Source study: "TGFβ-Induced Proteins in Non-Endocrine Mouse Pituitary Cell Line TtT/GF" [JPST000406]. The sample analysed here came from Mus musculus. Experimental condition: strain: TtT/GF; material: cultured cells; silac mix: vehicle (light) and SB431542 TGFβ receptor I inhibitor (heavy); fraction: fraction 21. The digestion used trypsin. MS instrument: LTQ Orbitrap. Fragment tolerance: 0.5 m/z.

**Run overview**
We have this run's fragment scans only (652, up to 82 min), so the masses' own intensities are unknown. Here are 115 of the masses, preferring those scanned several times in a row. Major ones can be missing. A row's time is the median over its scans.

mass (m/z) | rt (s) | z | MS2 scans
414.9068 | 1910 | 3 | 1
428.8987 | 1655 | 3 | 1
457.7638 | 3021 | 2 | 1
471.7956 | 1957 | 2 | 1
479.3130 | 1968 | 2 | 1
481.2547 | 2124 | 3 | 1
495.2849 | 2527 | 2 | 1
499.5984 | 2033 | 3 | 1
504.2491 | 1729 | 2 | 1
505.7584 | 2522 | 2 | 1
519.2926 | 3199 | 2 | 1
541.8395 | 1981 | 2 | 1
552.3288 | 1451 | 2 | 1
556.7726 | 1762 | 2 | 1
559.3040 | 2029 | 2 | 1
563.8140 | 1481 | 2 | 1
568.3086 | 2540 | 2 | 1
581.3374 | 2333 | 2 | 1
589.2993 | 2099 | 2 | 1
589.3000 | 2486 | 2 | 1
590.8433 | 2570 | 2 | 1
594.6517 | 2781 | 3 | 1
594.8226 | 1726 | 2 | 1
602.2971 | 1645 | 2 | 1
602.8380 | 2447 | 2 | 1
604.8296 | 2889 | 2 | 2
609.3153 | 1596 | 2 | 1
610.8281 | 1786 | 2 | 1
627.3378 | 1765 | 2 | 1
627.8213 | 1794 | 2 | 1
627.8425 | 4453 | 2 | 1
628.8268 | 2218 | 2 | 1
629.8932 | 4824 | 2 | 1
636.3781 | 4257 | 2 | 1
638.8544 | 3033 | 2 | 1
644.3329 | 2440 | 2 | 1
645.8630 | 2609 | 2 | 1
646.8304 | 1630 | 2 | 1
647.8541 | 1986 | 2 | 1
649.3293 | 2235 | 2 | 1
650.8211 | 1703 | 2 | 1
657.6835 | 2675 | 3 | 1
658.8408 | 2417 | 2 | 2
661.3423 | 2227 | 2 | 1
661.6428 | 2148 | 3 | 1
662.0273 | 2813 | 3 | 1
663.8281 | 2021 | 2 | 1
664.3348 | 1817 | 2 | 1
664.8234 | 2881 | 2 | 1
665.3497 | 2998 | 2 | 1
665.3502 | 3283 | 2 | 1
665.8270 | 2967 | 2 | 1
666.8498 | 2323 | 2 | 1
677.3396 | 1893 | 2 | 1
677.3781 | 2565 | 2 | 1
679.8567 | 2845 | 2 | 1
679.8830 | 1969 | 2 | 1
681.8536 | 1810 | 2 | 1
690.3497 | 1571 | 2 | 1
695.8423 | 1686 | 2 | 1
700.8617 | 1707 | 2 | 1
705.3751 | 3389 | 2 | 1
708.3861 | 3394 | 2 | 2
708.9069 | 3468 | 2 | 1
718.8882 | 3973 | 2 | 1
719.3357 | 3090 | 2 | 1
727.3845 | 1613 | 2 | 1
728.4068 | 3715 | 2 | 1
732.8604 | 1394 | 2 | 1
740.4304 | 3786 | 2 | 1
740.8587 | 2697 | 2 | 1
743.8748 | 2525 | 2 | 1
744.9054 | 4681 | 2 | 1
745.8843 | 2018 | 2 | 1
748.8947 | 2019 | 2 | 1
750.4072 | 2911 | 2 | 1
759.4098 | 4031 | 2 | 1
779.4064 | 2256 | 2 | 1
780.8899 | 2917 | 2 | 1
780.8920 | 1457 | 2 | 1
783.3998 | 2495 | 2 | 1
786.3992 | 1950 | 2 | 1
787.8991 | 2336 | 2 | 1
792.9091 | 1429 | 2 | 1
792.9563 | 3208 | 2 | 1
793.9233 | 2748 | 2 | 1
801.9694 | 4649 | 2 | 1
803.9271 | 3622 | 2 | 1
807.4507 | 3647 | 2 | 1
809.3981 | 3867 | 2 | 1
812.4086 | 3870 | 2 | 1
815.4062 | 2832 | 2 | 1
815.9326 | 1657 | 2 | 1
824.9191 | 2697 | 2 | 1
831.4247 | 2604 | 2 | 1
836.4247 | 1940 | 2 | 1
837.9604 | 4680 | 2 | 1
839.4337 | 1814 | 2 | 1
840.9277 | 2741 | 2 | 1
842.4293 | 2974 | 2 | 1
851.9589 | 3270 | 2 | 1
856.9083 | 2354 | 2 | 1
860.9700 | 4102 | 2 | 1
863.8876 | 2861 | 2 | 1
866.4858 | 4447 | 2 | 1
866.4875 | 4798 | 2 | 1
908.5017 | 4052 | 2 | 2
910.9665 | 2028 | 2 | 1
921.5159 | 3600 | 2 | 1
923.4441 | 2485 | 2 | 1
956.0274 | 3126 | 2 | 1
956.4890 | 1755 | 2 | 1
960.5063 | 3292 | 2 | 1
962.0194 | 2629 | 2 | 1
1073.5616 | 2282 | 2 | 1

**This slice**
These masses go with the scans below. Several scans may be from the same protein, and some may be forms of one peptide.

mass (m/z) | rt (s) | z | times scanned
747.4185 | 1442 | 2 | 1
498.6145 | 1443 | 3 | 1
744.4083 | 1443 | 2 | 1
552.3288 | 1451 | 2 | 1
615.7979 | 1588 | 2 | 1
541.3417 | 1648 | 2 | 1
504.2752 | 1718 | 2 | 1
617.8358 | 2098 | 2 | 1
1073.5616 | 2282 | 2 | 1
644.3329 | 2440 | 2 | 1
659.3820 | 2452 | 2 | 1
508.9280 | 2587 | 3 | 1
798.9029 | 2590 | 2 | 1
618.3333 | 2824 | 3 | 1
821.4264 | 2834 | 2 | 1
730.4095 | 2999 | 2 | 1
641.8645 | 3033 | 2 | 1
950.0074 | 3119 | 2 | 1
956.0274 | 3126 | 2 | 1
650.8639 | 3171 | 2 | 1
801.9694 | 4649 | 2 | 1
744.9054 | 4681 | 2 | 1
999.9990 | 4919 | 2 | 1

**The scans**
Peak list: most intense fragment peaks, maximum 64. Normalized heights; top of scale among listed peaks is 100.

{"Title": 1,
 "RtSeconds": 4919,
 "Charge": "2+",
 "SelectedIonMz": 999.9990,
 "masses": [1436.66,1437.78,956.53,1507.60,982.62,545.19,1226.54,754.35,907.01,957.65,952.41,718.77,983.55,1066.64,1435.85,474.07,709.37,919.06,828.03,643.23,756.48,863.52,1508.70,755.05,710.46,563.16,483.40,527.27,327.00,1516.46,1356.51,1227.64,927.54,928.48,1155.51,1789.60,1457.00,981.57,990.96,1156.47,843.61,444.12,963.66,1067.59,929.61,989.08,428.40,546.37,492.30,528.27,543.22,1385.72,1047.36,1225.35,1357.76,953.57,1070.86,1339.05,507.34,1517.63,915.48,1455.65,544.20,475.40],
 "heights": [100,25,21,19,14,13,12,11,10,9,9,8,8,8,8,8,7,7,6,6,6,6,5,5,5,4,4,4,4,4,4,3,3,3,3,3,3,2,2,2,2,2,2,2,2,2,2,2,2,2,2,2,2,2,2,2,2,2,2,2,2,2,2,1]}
Suggested sequence: SVSAFAPIC[+57.0215]NPVLC[+57.0215]SWGK[+6.0201] [0.99]
Annotation:
  327.00 b_4-H2O+
  474.07 b_5-H2O+
  483.40 y_4+
  545.19 b_6-H2O+
  546.37 b_6-H2O+ M+1
  563.16 b_6+
  643.23 y_5+
  718.77 y_12++
  754.35 y_13++
  756.48 y_6+
  828.03 y_14++
  863.52 y_15++
  907.01 y_16++
  952.41 y_8+
  953.57 y_8+ M+1
  956.53 y_17++
  990.96 precursor-H2O++
  1047.36 b_10+
  1066.64 y_9+
  1067.59 y_9+ M+1
  1226.54 y_10+
  1227.64 y_10+ M+1
  1356.51 b_13+
  1436.66 y_12+
  1437.78 y_12+ M+1
  1507.60 y_13+
  1508.70 y_13+ M+1

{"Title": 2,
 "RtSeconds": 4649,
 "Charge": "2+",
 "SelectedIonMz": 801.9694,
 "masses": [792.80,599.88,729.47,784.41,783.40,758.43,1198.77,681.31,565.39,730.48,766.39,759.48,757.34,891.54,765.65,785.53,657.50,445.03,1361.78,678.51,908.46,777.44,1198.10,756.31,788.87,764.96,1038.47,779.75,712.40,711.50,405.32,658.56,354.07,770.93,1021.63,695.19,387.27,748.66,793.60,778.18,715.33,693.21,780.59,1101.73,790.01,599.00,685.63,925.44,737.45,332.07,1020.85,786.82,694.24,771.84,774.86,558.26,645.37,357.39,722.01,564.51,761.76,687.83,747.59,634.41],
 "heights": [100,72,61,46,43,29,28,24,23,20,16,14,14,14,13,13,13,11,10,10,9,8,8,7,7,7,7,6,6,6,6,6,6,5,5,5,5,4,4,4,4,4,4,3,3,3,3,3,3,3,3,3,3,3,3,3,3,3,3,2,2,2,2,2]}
Suggested sequence: QIYPPINVLPSLSR[+6.0201] [0.99]
Annotation:
  387.27 b_3-H2O+
  405.32 b_3+
  565.39 y_5+
  599.88 y_11++
  678.51 y_6+
  681.31 y_12++
  712.40 b_6+
  777.44 y_7+
  792.80 precursor-H2O++
  891.54 y_8+
  908.46 b_8-NH3+
  925.44 b_8+
  1021.63 b_9-NH3+
  1101.73 y_10+
  1198.77 y_11+
  1361.78 y_12+

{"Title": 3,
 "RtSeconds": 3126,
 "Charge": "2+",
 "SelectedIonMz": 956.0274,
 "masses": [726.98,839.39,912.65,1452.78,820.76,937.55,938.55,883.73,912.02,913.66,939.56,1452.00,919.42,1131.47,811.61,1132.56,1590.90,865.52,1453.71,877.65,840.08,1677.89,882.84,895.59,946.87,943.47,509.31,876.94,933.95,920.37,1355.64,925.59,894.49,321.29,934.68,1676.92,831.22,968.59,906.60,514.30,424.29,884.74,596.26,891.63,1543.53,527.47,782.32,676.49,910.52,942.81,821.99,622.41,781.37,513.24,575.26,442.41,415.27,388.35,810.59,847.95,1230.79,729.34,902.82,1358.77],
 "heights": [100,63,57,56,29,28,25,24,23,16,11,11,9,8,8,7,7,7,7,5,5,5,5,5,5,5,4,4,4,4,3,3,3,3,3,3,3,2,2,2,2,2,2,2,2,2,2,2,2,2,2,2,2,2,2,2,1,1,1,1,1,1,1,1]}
Suggested sequence: VK[+6.0201]PQPPLSDAYLSGMPAK[+6.0201] [0.85]
Annotation:
  321.29 y_3+
  509.31 y_5+
  596.26 y_6+
  726.98 y_14++
  839.39 y_16++
  906.60 y_17++
  925.59 y_9-H2O+
  943.47 y_9+
  968.59 b_9+
  1355.64 y_13+
  1452.78 y_14+
  1453.71 y_14+ M+1
  1590.90 b_15+
  1677.89 y_16+

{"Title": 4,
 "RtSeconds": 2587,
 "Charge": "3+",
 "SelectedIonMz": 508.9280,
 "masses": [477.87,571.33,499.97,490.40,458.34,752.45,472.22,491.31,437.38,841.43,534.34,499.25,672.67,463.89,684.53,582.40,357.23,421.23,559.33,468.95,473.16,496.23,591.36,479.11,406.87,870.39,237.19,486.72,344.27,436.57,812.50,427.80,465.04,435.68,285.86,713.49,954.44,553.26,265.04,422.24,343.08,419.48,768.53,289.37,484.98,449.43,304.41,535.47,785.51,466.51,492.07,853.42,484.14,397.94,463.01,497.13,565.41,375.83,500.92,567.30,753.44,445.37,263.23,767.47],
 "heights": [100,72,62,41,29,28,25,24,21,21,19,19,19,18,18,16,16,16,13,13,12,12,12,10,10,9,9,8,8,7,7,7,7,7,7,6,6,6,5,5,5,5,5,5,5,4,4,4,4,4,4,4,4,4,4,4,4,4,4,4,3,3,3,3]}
Suggested sequence: HSSLAGC[+57.0215]QIINYR[+6.0201] [0.99]
Annotation:
  344.27 y_2+
  357.23 b_7++
  406.87 y_6++
  421.23 b_8++
  458.34 y_3+
  468.95 b_9-H2O++
  477.87 b_9++
  486.72 y_7++
  496.23 b_5+
  497.13 b_5+ M+1
  534.34 b_10++
  553.26 b_6+
  571.33 y_4+
  582.40 b_11-H2O++
  591.36 b_11++
  684.53 y_5+
  713.49 b_7+
  812.50 y_6+
  841.43 b_8+
  954.44 b_9+

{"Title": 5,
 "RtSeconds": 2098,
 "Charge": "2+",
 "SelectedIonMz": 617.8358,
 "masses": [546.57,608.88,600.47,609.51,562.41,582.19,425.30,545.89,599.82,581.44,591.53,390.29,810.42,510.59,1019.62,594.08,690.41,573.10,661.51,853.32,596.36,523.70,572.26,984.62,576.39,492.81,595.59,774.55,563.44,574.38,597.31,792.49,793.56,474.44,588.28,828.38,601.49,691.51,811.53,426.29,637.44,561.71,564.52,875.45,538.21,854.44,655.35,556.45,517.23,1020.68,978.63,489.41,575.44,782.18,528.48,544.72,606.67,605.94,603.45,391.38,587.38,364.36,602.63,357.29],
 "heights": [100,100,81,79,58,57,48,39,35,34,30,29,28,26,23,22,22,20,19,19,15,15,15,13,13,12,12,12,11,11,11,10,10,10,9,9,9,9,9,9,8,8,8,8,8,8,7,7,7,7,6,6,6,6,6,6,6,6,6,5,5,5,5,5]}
Suggested sequence: SQGSTLVHPFR[+6.0201] [0.99]
Annotation:
  425.30 y_3+
  426.29 y_3+ M+1
  510.59 y_9++
  556.45 b_6-H2O+
  562.41 y_4+
  563.44 y_4+ M+1
  574.38 b_6+ or y_10++
  608.88 precursor-H2O++
  655.35 b_7-H2O+
  661.51 y_5+
  774.55 y_6+
  792.49 b_8-H2O+
  810.42 b_8+
  811.53 b_8+ M+1
  1019.62 y_9+
  1020.68 y_9+ M+1

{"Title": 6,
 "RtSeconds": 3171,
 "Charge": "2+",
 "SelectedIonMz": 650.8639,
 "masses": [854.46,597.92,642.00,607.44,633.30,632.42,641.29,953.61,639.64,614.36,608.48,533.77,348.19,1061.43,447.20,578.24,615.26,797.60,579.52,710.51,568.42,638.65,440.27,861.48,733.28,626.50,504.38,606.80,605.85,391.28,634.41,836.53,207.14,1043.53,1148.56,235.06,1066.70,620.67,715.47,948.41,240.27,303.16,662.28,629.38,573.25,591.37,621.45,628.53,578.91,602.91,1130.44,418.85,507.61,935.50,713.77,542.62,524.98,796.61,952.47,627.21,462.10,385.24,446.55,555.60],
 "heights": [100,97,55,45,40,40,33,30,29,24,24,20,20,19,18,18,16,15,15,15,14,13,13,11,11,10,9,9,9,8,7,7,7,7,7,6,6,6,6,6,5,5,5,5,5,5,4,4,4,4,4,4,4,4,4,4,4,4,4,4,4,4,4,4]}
Suggested sequence: SFLVGSAAQSLSK[+6.0201] [0.99]
Annotation:
  207.14 a_2+
  235.06 b_2+
  240.27 y_2+
  348.19 b_3+
  440.27 y_4+
  447.20 b_4+
  504.38 b_5+
  533.77 y_11++
  568.42 y_5+
  573.25 b_6-H2O+
  591.37 b_6+
  607.44 y_12++
  639.64 y_6+
  642.00 precursor-H2O++
  662.28 b_7+
  710.51 y_7+
  715.47 b_8-H2O+
  733.28 b_8+
  797.60 y_8+
  836.53 y_9-H2O+
  854.46 y_9+
  861.48 b_9+
  935.50 y_10-H2O+
  948.41 b_10+
  953.61 y_10+
  1043.53 b_11-H2O+
  1061.43 b_11+
  1066.70 y_11+
  1148.56 b_12+

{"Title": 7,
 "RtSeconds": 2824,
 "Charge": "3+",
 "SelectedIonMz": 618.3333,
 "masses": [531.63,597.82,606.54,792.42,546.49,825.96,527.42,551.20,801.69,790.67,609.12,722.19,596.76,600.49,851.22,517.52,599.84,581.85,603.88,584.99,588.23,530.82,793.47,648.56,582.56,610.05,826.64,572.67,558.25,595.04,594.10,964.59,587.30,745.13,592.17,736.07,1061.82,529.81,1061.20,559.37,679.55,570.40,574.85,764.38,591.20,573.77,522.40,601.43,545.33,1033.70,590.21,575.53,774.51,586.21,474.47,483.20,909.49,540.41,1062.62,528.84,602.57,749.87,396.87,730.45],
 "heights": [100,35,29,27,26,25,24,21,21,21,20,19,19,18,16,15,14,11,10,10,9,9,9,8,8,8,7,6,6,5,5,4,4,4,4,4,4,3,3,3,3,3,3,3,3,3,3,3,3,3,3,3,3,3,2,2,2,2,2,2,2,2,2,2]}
Suggested sequence: TTAHFPHPPQC[+57.0215]TLLVK[+6.0201] [0.99]
Annotation:
  527.42 y_13+++
  531.63 y_9++
  551.20 y_14+++
  558.25 b_5+
  584.99 y_15+++
  599.84 y_10++
  648.56 y_11++
  722.19 y_12++
  790.67 y_13++
  792.42 b_7+
  793.47 b_7+ M+1
  801.69 b_14++
  825.96 y_14++
  851.22 b_15++
  964.59 y_8+

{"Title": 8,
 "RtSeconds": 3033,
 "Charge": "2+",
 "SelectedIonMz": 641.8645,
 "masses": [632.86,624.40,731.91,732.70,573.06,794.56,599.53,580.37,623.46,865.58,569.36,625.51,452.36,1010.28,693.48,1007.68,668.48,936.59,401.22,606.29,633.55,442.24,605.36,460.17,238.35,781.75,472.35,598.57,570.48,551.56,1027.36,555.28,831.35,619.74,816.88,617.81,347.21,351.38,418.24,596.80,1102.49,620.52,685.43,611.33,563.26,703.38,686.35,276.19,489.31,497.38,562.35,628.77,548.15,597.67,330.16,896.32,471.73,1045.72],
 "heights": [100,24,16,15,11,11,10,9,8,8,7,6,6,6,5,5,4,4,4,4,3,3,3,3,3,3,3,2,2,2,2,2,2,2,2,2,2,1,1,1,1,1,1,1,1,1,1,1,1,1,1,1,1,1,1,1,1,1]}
Suggested sequence: QFAAATIQTIGR[+6.0201] [0.99]
Annotation:
  238.35 y_2+
  401.22 b_4-NH3+
  452.36 y_4+
  472.35 b_5-NH3+
  580.37 y_5+
  632.86 precursor-H2O++
  693.48 y_6+
  794.56 y_7+
  865.58 y_8+
  936.59 y_9+
  1007.68 y_10+

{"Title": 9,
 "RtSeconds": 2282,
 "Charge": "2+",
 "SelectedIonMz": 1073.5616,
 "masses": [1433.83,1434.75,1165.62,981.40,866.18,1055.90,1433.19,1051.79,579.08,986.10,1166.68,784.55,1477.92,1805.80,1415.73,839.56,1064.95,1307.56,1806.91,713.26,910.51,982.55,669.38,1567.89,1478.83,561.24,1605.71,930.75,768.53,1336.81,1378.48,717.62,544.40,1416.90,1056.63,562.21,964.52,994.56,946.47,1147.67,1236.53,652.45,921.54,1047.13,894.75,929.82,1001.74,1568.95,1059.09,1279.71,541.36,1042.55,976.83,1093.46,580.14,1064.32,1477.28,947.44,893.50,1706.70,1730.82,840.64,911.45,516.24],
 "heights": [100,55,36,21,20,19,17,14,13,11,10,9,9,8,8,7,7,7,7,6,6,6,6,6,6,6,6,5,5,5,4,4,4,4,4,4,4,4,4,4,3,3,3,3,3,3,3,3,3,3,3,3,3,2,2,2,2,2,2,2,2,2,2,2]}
Suggested sequence: TGQEYK[+6.0201]PGNPSAAAVQTVSTK[+6.0201] [0.99]
Annotation:
  541.36 y_5+
  561.24 b_5-H2O+
  579.08 b_5+
  580.14 b_5+ M+1
  652.45 y_6-NH3+
  669.38 y_6+
  713.26 b_6+
  768.53 y_7+
  784.55 y_16++
  866.18 y_17++
  893.50 y_9-NH3+
  910.51 y_9+
  911.45 y_9+ M+1
  981.40 b_9+ or y_10+
  994.56 y_19++
  1165.62 y_12+
  1166.68 y_12+ M+1
  1236.53 b_12+
  1307.56 b_13+
  1336.81 y_14+
  1378.48 b_14+
  1415.73 y_15-H2O+
  1416.90 y_15-H2O+ M+1
  1433.83 y_15+
  1434.75 y_15+ M+1
  1477.92 b_15+
  1478.83 b_15+ M+1
  1567.89 y_16+
  1568.95 y_16+ M+1
  1605.71 b_16+
  1706.70 b_17+
  1730.82 y_17+
  1805.80 b_18+
  1806.91 b_18+ M+1

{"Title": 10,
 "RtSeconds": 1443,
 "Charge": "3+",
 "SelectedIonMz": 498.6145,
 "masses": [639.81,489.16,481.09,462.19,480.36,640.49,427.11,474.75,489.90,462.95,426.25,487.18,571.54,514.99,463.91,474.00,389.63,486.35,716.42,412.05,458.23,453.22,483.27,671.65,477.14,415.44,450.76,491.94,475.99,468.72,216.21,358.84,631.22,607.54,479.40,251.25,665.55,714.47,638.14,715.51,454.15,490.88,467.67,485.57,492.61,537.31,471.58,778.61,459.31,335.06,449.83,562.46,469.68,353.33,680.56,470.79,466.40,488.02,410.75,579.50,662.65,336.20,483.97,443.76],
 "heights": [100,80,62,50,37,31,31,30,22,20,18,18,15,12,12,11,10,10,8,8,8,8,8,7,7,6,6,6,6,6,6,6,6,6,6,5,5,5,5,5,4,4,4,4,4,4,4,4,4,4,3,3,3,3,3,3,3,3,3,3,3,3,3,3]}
Suggested sequence: SQHLLHLQQQQK[+6.0201] [0.99]
Annotation:
  216.21 b_2+
  389.63 y_6++
  427.11 y_10+++
  514.99 y_8++
  537.31 y_4+
  571.54 y_9++
  639.81 y_10++
  716.42 b_6+

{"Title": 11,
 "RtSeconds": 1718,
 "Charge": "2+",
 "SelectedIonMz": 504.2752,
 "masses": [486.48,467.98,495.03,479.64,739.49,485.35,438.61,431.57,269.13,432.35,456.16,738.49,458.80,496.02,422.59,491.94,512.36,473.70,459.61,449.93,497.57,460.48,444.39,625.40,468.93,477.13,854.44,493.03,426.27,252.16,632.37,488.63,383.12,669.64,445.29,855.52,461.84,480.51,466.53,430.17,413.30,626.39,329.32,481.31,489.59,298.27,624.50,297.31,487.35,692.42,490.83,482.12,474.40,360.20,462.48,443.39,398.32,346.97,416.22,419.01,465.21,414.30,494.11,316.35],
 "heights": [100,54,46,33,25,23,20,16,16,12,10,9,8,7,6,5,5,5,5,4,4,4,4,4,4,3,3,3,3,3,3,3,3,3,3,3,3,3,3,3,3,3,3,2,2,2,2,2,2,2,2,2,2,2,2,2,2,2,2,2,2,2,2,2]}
Suggested sequence: MHNIPVYK[+6.0201] [0.99]
Annotation:
  269.13 b_2+
  298.27 y_2-H2O+
  383.12 b_3+
  438.61 y_7++
  495.03 precursor-H2O++
  512.36 y_4+
  625.40 y_5+
  692.42 b_6+
  739.49 y_6+

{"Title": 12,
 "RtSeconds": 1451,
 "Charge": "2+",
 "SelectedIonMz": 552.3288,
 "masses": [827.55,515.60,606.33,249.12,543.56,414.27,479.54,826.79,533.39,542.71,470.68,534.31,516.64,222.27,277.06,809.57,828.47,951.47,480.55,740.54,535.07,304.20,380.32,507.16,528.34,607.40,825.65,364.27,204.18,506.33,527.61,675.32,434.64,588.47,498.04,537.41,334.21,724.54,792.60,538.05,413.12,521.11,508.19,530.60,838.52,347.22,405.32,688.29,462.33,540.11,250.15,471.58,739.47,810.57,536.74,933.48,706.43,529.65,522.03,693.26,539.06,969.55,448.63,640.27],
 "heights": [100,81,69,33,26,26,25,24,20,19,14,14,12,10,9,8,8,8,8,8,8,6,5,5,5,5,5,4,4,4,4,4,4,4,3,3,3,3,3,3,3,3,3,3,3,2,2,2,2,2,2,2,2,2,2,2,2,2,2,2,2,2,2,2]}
Suggested sequence: YISK[+6.0201]PENLK[+6.0201] [0.99]
Annotation:
  249.12 a_2+
  277.06 b_2+
  364.27 b_3+
  380.32 y_3+
  414.27 y_7++
  470.68 y_8++
  543.56 precursor-H2O++
  588.47 y_5-H2O+
  606.33 y_5+
  607.40 y_5+ M+1
  724.54 b_6+
  740.54 y_6+
  809.57 y_7-H2O+
  827.55 y_7+
  828.47 y_7+ M+1
  838.52 b_7+
  951.47 b_8+

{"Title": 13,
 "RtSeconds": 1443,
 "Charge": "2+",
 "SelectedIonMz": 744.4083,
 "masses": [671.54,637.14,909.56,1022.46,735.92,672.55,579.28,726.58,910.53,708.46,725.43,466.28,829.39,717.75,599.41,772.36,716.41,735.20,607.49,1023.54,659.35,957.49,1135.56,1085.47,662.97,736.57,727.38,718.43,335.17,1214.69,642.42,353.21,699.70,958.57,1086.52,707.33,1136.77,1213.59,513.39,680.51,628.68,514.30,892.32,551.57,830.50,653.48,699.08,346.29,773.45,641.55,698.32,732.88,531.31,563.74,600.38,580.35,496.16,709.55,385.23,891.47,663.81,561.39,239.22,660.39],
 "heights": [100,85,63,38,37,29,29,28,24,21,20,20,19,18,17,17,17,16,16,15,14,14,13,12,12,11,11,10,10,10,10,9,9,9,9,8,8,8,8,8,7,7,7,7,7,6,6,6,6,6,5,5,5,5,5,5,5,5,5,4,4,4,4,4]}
Compared with scan 10, this peptide measures about 6.02 Da lighter. The peaks in common include that scan's b_6+. Shifted by that mass, divided by the ion's charge: scan 10's y_4+ to 531.31, y_10++ to 637.14.
Suggested sequence: SQHLLHLQQQQK [0.99]
Annotation:
  335.17 b_3-H2O+
  353.21 b_3+
  385.23 y_3-H2O+
  466.28 b_4+
  531.31 y_4+
  561.39 b_5-H2O+
  579.28 b_5+
  580.35 b_5+ M+1
  607.49 b_10++
  637.14 y_10++
  659.35 y_5+
  660.39 y_5+ M+1
  671.54 b_11++
  698.32 b_6-H2O+
  716.41 b_6+
  735.20 precursor-H2O++
  772.36 y_6+
  773.45 y_6+ M+1
  829.39 b_7+
  830.50 b_7+ M+1
  891.47 y_7-H2O+
  892.32 y_7-NH3+
  909.56 y_7+
  910.53 y_7+ M+1
  957.49 b_8+
  958.57 b_8+ M+1
  1022.46 y_8+
  1023.54 y_8+ M+1
  1085.47 b_9+
  1086.52 b_9+ M+1
  1135.56 y_9+
  1213.59 b_10+

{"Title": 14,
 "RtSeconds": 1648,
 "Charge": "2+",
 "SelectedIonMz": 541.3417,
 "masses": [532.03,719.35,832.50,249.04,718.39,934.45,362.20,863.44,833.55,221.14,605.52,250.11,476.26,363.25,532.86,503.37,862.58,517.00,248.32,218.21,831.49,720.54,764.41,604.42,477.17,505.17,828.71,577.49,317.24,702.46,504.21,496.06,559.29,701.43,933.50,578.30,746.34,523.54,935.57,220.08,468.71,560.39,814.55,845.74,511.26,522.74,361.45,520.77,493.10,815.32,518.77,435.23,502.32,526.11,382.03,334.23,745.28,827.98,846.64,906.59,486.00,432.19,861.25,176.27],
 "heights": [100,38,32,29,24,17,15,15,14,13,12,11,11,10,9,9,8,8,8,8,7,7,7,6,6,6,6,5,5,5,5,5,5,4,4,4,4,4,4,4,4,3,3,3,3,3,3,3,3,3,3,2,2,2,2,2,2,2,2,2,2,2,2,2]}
Suggested sequence: R[+6.0201]SLLNEPIK[+6.0201] [0.75]
Annotation:
  250.11 b_2+
  363.25 y_3+ or b_3+
  476.26 b_4+
  532.03 precursor-H2O++
  719.35 y_6+
  720.54 y_6+ M+1
  814.55 y_7-H2O+
  832.50 y_7+
  833.55 y_7+ M+1

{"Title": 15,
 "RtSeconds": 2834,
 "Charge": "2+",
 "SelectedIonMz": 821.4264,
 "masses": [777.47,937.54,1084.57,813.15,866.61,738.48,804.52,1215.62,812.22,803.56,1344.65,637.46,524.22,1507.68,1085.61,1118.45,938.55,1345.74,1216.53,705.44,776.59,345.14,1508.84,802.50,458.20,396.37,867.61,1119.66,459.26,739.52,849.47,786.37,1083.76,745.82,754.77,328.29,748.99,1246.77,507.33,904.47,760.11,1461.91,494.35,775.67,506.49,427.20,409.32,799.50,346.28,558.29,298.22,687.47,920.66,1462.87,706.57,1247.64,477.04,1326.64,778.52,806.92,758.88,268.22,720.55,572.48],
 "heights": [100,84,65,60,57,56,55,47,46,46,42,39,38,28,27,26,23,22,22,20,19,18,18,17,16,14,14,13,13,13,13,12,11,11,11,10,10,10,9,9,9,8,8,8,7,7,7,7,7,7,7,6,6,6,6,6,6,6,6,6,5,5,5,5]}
Suggested sequence: K[+6.0201]YEMFAQTLQQSR[+6.0201] [0.99]
Annotation:
  268.22 y_2+
  298.22 b_2+
  396.37 y_3+
  409.32 b_3-H2O+
  427.20 b_3+
  507.33 y_4-NH3+
  524.22 y_4+
  558.29 b_4+
  637.46 y_5+
  687.47 b_5-H2O+
  705.44 b_5+
  706.57 b_5+ M+1
  720.55 y_6-H2O+
  738.48 y_6+
  739.52 y_6+ M+1
  754.77 y_12++
  776.59 b_6+
  812.22 precursor-H2O++
  849.47 y_7-NH3+
  866.61 y_7+
  867.61 y_7+ M+1
  904.47 b_7+
  920.66 y_8-NH3+
  937.54 y_8+
  938.55 y_8+ M+1
  1084.57 y_9+
  1085.61 y_9+ M+1
  1118.45 b_9+
  1215.62 y_10+
  1216.53 y_10+ M+1
  1246.77 b_10+
  1247.64 b_10+ M+1
  1326.64 y_11-H2O+
  1344.65 y_11+
  1345.74 y_11+ M+1
  1461.91 b_12+
  1462.87 b_12+ M+1
  1507.68 y_12+
  1508.84 y_12+ M+1

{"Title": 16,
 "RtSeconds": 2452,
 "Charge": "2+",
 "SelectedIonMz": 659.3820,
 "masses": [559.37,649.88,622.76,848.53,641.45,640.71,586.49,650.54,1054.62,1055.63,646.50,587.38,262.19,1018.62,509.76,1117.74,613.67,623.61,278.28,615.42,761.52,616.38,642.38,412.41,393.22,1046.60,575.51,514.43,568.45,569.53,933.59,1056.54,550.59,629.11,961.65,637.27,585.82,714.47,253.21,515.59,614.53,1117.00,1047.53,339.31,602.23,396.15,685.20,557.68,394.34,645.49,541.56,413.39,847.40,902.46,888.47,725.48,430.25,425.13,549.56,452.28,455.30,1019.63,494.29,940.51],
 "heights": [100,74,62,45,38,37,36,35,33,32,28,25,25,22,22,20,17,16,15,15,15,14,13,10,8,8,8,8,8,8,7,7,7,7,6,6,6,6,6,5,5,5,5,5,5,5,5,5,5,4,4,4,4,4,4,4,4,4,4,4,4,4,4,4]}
Suggested sequence: TVVGLSDAYK[+6.0201]PR[+6.0201] [0.99]
Annotation:
  278.28 y_2+
  339.31 b_4-H2O+
  412.41 y_3+
  452.28 b_5-H2O+
  509.76 y_9++
  559.37 y_10++
  575.51 y_4+
  646.50 y_5+
  649.88 precursor-H2O++
  725.48 b_8-H2O+
  761.52 y_6+
  848.53 y_7+
  888.47 b_9-H2O+
  961.65 y_8+
  1018.62 y_9+
  1019.63 y_9+ M+1
  1117.74 y_10+

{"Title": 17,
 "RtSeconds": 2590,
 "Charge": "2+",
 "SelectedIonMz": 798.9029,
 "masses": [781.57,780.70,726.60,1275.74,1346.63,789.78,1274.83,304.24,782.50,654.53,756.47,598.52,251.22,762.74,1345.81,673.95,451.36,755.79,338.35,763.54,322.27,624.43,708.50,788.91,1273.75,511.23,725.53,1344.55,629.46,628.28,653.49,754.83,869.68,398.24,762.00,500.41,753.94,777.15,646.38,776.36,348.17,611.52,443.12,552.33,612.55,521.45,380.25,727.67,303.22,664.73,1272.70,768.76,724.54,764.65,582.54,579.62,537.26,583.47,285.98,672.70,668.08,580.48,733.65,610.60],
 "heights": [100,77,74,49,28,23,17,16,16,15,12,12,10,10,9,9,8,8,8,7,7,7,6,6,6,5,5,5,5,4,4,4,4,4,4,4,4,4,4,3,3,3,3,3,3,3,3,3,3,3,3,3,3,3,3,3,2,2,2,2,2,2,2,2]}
Suggested sequence: unidentified

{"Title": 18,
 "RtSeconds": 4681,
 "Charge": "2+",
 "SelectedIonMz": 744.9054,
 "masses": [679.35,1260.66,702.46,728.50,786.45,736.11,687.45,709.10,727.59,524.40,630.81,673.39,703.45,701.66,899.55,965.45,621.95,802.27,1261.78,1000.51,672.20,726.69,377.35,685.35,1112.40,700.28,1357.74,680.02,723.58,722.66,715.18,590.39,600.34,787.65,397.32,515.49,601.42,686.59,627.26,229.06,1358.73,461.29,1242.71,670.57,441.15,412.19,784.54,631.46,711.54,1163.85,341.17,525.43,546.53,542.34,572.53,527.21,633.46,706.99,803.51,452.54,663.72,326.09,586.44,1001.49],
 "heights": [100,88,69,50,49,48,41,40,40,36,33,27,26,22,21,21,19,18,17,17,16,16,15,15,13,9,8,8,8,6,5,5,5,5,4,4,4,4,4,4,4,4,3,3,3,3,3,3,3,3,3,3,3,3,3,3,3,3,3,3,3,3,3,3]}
Suggested sequence: MPPYTIVYFPVR[+6.0201] [0.99]
Annotation:
  229.06 b_2+
  326.09 b_3+
  377.35 y_3+
  461.29 a_4+
  524.40 y_4+
  525.43 y_4+ M+1
  590.39 b_5+
  621.95 y_10-H2O++
  630.81 y_10++
  679.35 y_11++
  685.35 b_6-H2O+
  687.45 y_5+
  736.11 precursor-H2O++
  784.54 b_7-H2O+
  786.45 y_6+
  787.65 y_6+ M+1
  802.27 b_7+
  899.55 y_7+
  965.45 b_8+
  1000.51 y_8+
  1001.49 y_8+ M+1
  1112.40 b_9+
  1163.85 y_9+
  1242.71 y_10-H2O+
  1260.66 y_10+
  1261.78 y_10+ M+1
  1357.74 y_11+
  1358.73 y_11+ M+1

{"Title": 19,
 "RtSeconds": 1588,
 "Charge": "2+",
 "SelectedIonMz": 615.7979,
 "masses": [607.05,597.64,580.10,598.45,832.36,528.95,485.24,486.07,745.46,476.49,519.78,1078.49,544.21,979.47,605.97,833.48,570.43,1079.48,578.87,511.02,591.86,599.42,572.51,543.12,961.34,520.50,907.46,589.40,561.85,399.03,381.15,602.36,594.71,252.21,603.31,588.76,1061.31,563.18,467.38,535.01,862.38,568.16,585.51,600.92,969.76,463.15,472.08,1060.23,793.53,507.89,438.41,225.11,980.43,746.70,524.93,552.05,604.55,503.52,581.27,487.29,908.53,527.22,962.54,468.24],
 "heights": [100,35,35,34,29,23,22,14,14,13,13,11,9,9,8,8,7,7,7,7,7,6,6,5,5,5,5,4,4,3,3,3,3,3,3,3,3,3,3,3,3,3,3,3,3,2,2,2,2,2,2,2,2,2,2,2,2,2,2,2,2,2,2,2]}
Suggested sequence: SSSHSFC[+57.0215]SVVK[+6.0201] [0.99]
Annotation:
  252.21 y_2+
  381.15 b_4-H2O+
  438.41 y_4+
  476.49 y_8-H2O++
  485.24 y_8++
  519.78 y_9-H2O++
  528.95 y_9++
  607.05 precursor-H2O++
  745.46 y_6+
  832.36 y_7+
  833.48 y_7+ M+1
  862.38 b_8-H2O+
  961.34 b_9-H2O+
  979.47 b_9+
  980.43 b_9+ M+1
  1078.49 b_10+
  1079.48 b_10+ M+1

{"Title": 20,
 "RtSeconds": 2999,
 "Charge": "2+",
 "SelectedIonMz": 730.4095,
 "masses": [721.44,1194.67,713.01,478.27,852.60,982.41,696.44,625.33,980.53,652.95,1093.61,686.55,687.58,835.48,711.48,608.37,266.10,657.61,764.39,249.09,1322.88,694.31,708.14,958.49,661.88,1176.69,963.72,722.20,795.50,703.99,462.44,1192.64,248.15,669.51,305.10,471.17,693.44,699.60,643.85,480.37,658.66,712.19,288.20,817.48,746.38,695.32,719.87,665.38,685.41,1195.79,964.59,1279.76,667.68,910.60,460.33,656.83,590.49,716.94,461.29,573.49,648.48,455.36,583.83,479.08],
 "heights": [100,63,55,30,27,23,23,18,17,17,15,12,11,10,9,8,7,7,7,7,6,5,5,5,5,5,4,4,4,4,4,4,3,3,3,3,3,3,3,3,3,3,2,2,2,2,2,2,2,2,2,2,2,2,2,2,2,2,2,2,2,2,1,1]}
Suggested sequence: HQTLQGVAFPISR[+6.0201] [0.99]
Annotation:
  248.15 b_2-H2O+
  249.09 b_2-NH3+
  266.10 b_2+
  478.27 y_4+
  479.08 y_4+ M+1
  480.37 b_4+
  625.33 y_5+
  652.95 y_12-H2O++
  661.88 y_12++
  665.38 b_6+
  696.44 y_6+
  721.44 precursor-H2O++
  746.38 b_7-H2O+
  764.39 b_7+
  795.50 y_7+
  817.48 b_8-H2O+
  835.48 b_8+ or y_8-NH3+
  852.60 y_8+
  980.53 y_9+
  982.41 b_9+
  1093.61 y_10+
  1176.69 y_11-H2O+
  1192.64 b_11+
  1194.67 y_11+
  1195.79 y_11+ M+1
  1279.76 b_12+
  1322.88 y_12+

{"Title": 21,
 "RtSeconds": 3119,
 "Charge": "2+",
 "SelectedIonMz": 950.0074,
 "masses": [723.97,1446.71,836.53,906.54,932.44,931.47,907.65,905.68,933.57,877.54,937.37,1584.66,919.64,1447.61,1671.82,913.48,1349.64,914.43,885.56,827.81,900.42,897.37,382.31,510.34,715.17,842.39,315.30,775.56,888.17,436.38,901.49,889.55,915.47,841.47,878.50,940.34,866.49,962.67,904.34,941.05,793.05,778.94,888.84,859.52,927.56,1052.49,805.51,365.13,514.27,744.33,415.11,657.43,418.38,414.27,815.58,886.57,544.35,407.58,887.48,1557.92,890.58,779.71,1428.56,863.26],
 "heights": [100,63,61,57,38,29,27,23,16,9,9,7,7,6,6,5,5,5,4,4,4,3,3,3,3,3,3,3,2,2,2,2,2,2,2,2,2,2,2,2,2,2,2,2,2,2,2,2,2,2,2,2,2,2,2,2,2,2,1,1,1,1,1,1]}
Suggested sequence: VKPQPPLSDAYLSGMPAK [0.99]
Annotation:
  315.30 y_3+
  723.97 y_14++
  793.05 b_15++
  836.53 y_16++
  841.47 b_16++
  866.49 y_8+
  900.42 y_17++
  937.37 y_9+
  941.05 precursor-H2O++
  962.67 b_9+
  1349.64 y_13+
  1446.71 y_14+
  1447.61 y_14+ M+1
  1584.66 b_15+
  1671.82 y_16+

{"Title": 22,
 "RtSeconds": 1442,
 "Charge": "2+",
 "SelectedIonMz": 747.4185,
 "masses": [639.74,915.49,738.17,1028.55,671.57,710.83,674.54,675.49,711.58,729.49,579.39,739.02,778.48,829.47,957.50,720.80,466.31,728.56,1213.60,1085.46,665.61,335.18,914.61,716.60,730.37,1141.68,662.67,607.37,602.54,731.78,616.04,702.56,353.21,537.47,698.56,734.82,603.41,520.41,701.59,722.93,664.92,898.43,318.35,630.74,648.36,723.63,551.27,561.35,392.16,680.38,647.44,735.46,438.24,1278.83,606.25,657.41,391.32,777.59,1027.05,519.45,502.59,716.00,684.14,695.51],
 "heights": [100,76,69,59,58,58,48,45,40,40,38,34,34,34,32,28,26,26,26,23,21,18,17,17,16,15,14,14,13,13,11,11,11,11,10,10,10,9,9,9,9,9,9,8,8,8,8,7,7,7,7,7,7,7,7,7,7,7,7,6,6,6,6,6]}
Same neutral mass as scan 10, at another charge and at about the same time. The peaks in common include that scan's b_6+, y_4+ and y_10++.
Suggested sequence: SQHLLHLQQQQK[+6.0201] [0.99]
Annotation:
  335.18 b_3-H2O+
  353.21 b_3+
  391.32 y_3-H2O+
  392.16 y_3-NH3+
  438.24 a_4+
  466.31 b_4+
  519.45 y_4-H2O+
  520.41 y_4-NH3+
  537.47 y_4+
  551.27 a_5+
  561.35 b_5-H2O+
  579.39 b_5+
  607.37 b_10++
  639.74 y_10++
  647.44 y_5-H2O+
  648.36 y_5-NH3+
  665.61 y_5+
  671.57 b_11++
  716.60 b_6+
  738.17 precursor-H2O++
  778.48 y_6+
  829.47 b_7+
  898.43 y_7-NH3+
  915.49 y_7+
  957.50 b_8+
  1028.55 y_8+
  1085.46 b_9+
  1141.68 y_9+
  1213.60 b_10+
  1278.83 y_10+

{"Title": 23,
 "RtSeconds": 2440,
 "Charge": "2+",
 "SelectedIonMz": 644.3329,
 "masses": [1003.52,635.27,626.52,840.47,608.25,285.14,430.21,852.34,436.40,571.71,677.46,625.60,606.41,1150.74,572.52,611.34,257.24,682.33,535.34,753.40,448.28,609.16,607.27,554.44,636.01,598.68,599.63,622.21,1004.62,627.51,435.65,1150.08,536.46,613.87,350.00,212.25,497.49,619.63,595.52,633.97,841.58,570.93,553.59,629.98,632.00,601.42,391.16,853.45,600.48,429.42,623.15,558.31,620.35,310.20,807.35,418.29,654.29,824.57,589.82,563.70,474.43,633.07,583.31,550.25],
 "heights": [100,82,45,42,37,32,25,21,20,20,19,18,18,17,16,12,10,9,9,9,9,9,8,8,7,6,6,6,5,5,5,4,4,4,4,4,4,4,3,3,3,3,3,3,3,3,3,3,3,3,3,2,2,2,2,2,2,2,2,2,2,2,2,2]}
Suggested sequence: HFYYAAVPSAR[+6.0201] [0.99]
Annotation:
  257.24 a_2+
  285.14 b_2+
  418.29 y_4-H2O+
  430.21 b_3-H2O+
  436.40 y_4+
  448.28 b_3+
  535.34 y_5+
  536.46 y_5+ M+1
  583.31 a_4+
  606.41 y_6+
  607.27 y_6+ M+1
  611.34 b_4+
  635.27 precursor-H2O++
  677.46 y_7+
  682.33 b_5+
  753.40 b_6+
  840.47 y_8+
  841.58 y_8+ M+1
  852.34 b_7+
  853.45 b_7+ M+1
  1003.52 y_9+
  1004.62 y_9+ M+1
  1150.74 y_10+

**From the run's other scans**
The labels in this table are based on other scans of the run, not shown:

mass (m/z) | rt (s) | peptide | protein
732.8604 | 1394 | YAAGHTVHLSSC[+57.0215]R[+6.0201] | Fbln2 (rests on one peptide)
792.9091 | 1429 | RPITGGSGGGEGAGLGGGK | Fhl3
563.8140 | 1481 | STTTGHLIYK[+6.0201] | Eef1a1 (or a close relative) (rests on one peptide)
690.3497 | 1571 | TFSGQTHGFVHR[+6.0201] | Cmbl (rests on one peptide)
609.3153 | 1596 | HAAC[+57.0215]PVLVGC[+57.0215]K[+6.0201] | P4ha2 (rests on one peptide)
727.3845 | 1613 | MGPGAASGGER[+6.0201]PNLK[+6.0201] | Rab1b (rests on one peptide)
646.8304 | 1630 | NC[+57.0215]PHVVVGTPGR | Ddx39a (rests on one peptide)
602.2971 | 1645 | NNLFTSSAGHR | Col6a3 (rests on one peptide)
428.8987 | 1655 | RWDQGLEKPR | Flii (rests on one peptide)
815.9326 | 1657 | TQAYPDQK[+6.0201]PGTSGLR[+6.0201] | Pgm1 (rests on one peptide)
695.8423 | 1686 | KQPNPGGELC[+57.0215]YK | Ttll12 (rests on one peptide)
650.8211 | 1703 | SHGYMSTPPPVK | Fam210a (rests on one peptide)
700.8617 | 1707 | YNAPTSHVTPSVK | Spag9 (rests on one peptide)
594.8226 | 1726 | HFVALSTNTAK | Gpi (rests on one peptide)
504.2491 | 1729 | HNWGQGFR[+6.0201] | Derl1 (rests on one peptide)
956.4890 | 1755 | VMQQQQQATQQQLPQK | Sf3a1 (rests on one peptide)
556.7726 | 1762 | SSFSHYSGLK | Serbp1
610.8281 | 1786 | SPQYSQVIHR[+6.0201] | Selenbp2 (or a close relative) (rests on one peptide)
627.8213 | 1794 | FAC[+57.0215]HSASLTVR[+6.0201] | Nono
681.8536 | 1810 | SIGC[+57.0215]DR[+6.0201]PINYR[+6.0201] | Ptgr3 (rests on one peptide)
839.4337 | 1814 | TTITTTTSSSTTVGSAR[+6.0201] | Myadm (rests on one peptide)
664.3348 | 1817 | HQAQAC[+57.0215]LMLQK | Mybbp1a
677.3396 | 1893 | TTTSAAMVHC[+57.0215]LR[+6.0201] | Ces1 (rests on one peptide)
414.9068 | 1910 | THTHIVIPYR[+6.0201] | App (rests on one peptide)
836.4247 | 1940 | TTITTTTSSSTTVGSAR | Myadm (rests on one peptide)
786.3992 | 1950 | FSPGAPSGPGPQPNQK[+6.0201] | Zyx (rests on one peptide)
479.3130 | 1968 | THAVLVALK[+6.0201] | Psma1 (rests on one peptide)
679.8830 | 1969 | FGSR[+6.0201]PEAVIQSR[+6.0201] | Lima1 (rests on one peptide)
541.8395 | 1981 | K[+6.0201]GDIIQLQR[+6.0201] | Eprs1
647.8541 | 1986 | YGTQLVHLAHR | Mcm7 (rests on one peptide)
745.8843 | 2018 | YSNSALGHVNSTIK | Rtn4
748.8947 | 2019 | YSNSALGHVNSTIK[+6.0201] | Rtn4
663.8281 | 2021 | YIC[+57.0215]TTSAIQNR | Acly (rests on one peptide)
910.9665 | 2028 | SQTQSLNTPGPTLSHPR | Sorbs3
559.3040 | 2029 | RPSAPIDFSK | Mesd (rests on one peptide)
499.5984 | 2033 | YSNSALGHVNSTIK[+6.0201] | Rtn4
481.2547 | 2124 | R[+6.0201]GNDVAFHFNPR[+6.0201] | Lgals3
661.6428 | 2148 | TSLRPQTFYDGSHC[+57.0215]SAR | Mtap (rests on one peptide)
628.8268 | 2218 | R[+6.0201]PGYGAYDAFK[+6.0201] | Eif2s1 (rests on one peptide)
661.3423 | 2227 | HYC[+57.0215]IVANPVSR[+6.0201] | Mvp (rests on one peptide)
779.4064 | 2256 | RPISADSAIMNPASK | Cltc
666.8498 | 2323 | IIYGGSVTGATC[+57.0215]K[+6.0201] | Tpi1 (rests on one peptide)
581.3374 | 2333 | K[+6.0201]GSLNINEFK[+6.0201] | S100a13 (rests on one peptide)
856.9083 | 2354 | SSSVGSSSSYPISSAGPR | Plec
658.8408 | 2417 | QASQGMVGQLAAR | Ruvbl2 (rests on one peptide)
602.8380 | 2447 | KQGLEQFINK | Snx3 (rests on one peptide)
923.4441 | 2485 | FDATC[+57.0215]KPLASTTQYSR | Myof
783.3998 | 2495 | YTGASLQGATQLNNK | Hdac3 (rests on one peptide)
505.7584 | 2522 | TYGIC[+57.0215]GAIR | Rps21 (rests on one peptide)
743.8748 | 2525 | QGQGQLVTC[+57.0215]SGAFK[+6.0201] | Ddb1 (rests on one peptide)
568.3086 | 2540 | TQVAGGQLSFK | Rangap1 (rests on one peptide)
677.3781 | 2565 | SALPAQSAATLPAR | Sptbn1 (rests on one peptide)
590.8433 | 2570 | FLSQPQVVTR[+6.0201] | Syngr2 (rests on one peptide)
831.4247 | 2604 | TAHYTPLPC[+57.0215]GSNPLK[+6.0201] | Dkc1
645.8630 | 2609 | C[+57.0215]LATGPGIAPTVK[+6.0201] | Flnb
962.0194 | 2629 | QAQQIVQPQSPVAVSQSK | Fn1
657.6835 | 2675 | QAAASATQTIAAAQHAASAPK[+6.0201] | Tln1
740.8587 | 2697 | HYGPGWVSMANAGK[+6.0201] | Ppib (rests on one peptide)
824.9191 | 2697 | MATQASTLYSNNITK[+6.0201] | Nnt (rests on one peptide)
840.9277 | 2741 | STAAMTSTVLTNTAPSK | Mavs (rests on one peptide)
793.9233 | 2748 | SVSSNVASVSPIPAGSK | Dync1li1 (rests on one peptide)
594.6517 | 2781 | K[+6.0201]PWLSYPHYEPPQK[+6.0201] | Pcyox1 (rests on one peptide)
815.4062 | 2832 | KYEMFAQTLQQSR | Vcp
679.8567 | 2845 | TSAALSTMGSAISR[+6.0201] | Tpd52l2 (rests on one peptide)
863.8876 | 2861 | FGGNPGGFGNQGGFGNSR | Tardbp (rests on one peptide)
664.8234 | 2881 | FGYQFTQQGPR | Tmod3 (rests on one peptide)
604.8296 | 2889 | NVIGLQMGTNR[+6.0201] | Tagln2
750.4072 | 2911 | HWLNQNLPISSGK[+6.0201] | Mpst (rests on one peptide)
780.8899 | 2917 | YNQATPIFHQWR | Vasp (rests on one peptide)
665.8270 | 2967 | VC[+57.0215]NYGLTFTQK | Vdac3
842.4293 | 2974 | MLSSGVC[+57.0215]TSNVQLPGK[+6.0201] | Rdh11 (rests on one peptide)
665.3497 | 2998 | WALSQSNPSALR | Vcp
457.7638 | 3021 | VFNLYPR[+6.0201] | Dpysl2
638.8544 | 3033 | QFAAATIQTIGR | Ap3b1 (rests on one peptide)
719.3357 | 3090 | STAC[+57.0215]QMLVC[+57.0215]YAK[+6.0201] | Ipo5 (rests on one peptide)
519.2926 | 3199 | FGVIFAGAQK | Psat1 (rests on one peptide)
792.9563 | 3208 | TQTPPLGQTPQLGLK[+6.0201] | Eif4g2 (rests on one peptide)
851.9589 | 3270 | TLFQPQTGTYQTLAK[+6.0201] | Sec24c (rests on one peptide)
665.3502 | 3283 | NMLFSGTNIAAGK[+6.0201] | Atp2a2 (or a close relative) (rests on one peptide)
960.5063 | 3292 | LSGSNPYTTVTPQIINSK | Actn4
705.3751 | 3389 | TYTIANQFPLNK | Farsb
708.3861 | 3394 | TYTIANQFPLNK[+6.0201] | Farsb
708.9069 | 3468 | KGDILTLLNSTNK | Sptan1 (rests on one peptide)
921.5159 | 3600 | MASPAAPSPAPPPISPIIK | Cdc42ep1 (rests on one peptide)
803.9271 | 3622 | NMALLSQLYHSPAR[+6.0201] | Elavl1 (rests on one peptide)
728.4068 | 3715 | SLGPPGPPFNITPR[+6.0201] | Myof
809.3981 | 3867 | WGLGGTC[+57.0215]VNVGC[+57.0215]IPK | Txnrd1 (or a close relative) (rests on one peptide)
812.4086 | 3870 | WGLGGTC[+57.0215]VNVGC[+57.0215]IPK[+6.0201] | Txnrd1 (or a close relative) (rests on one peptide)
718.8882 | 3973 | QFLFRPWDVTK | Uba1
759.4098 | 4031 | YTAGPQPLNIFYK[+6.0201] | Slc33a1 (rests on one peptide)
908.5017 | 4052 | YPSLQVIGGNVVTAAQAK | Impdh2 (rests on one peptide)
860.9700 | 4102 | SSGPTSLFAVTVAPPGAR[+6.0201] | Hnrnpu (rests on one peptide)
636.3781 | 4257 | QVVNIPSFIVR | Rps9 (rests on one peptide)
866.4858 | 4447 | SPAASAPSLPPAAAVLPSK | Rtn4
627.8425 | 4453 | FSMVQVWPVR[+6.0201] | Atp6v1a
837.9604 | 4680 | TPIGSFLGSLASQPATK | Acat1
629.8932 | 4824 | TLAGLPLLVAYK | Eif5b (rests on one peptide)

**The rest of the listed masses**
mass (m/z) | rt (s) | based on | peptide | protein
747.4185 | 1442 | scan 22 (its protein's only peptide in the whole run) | SQHLLHLQQQQK[+6.0201] | Zfp36l2 (rests on one peptide)
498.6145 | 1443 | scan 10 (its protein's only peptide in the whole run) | SQHLLHLQQQQK[+6.0201] | Zfp36l2 (rests on one peptide)
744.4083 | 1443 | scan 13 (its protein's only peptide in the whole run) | SQHLLHLQQQQK | Zfp36l2 (rests on one peptide)
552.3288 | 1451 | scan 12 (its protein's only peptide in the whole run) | YISK[+6.0201]PENLK[+6.0201] | Cab39l (or a close relative) (rests on one peptide)
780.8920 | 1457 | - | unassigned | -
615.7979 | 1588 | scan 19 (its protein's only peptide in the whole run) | SSSHSFC[+57.0215]SVVK[+6.0201] | Sfr1 (rests on one peptide)
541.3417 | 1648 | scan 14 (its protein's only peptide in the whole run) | R[+6.0201]SLLNEPIK[+6.0201] (uncertain) | Cep78, if the peptide is right (rests on one peptide)
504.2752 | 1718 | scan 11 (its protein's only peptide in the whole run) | MHNIPVYK[+6.0201] | Mrpl49 (rests on one peptide)
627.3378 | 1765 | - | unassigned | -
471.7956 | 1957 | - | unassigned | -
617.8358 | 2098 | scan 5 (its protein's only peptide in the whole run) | SQGSTLVHPFR[+6.0201] | Nop14 (rests on one peptide)
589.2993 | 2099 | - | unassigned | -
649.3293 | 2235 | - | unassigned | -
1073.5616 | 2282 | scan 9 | TGQEYK[+6.0201]PGNPSAAAVQTVSTK[+6.0201] | Eprs1
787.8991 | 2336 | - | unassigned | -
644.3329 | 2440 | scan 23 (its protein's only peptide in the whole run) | HFYYAAVPSAR[+6.0201] | Galnt2 (rests on one peptide)
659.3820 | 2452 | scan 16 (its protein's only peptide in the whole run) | TVVGLSDAYK[+6.0201]PR[+6.0201] | Ccdc93 (rests on one peptide)
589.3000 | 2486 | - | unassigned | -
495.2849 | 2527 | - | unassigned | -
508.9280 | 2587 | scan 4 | HSSLAGC[+57.0215]QIINYR[+6.0201] | Cltc
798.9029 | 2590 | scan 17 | unassigned | -
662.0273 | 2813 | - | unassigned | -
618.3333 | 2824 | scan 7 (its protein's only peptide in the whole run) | TTAHFPHPPQC[+57.0215]TLLVK[+6.0201] | Emc1 (rests on one peptide)
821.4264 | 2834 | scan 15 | K[+6.0201]YEMFAQTLQQSR[+6.0201] | Vcp
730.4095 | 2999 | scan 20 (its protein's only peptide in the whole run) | HQTLQGVAFPISR[+6.0201] | Twf1 (rests on one peptide)
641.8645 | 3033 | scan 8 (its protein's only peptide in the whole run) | QFAAATIQTIGR[+6.0201] | Ap3b1 (rests on one peptide)
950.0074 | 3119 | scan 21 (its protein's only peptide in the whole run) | VKPQPPLSDAYLSGMPAK | Bag6 (rests on one peptide)
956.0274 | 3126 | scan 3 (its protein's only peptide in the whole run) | VK[+6.0201]PQPPLSDAYLSGMPAK[+6.0201] | Bag6 (rests on one peptide)
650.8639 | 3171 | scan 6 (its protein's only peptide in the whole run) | SFLVGSAAQSLSK[+6.0201] | Acox1 (rests on one peptide)
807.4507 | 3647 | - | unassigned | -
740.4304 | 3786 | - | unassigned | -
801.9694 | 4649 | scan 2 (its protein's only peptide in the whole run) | QIYPPINVLPSLSR[+6.0201] | Atp6v1b2 (rests on one peptide)
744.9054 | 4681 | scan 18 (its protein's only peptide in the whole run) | MPPYTIVYFPVR[+6.0201] | Gstp1 (rests on one peptide)
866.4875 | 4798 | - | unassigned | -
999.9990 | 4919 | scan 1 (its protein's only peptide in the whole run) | SVSAFAPIC[+57.0215]NPVLC[+57.0215]SWGK[+6.0201] | Esd (rests on one peptide)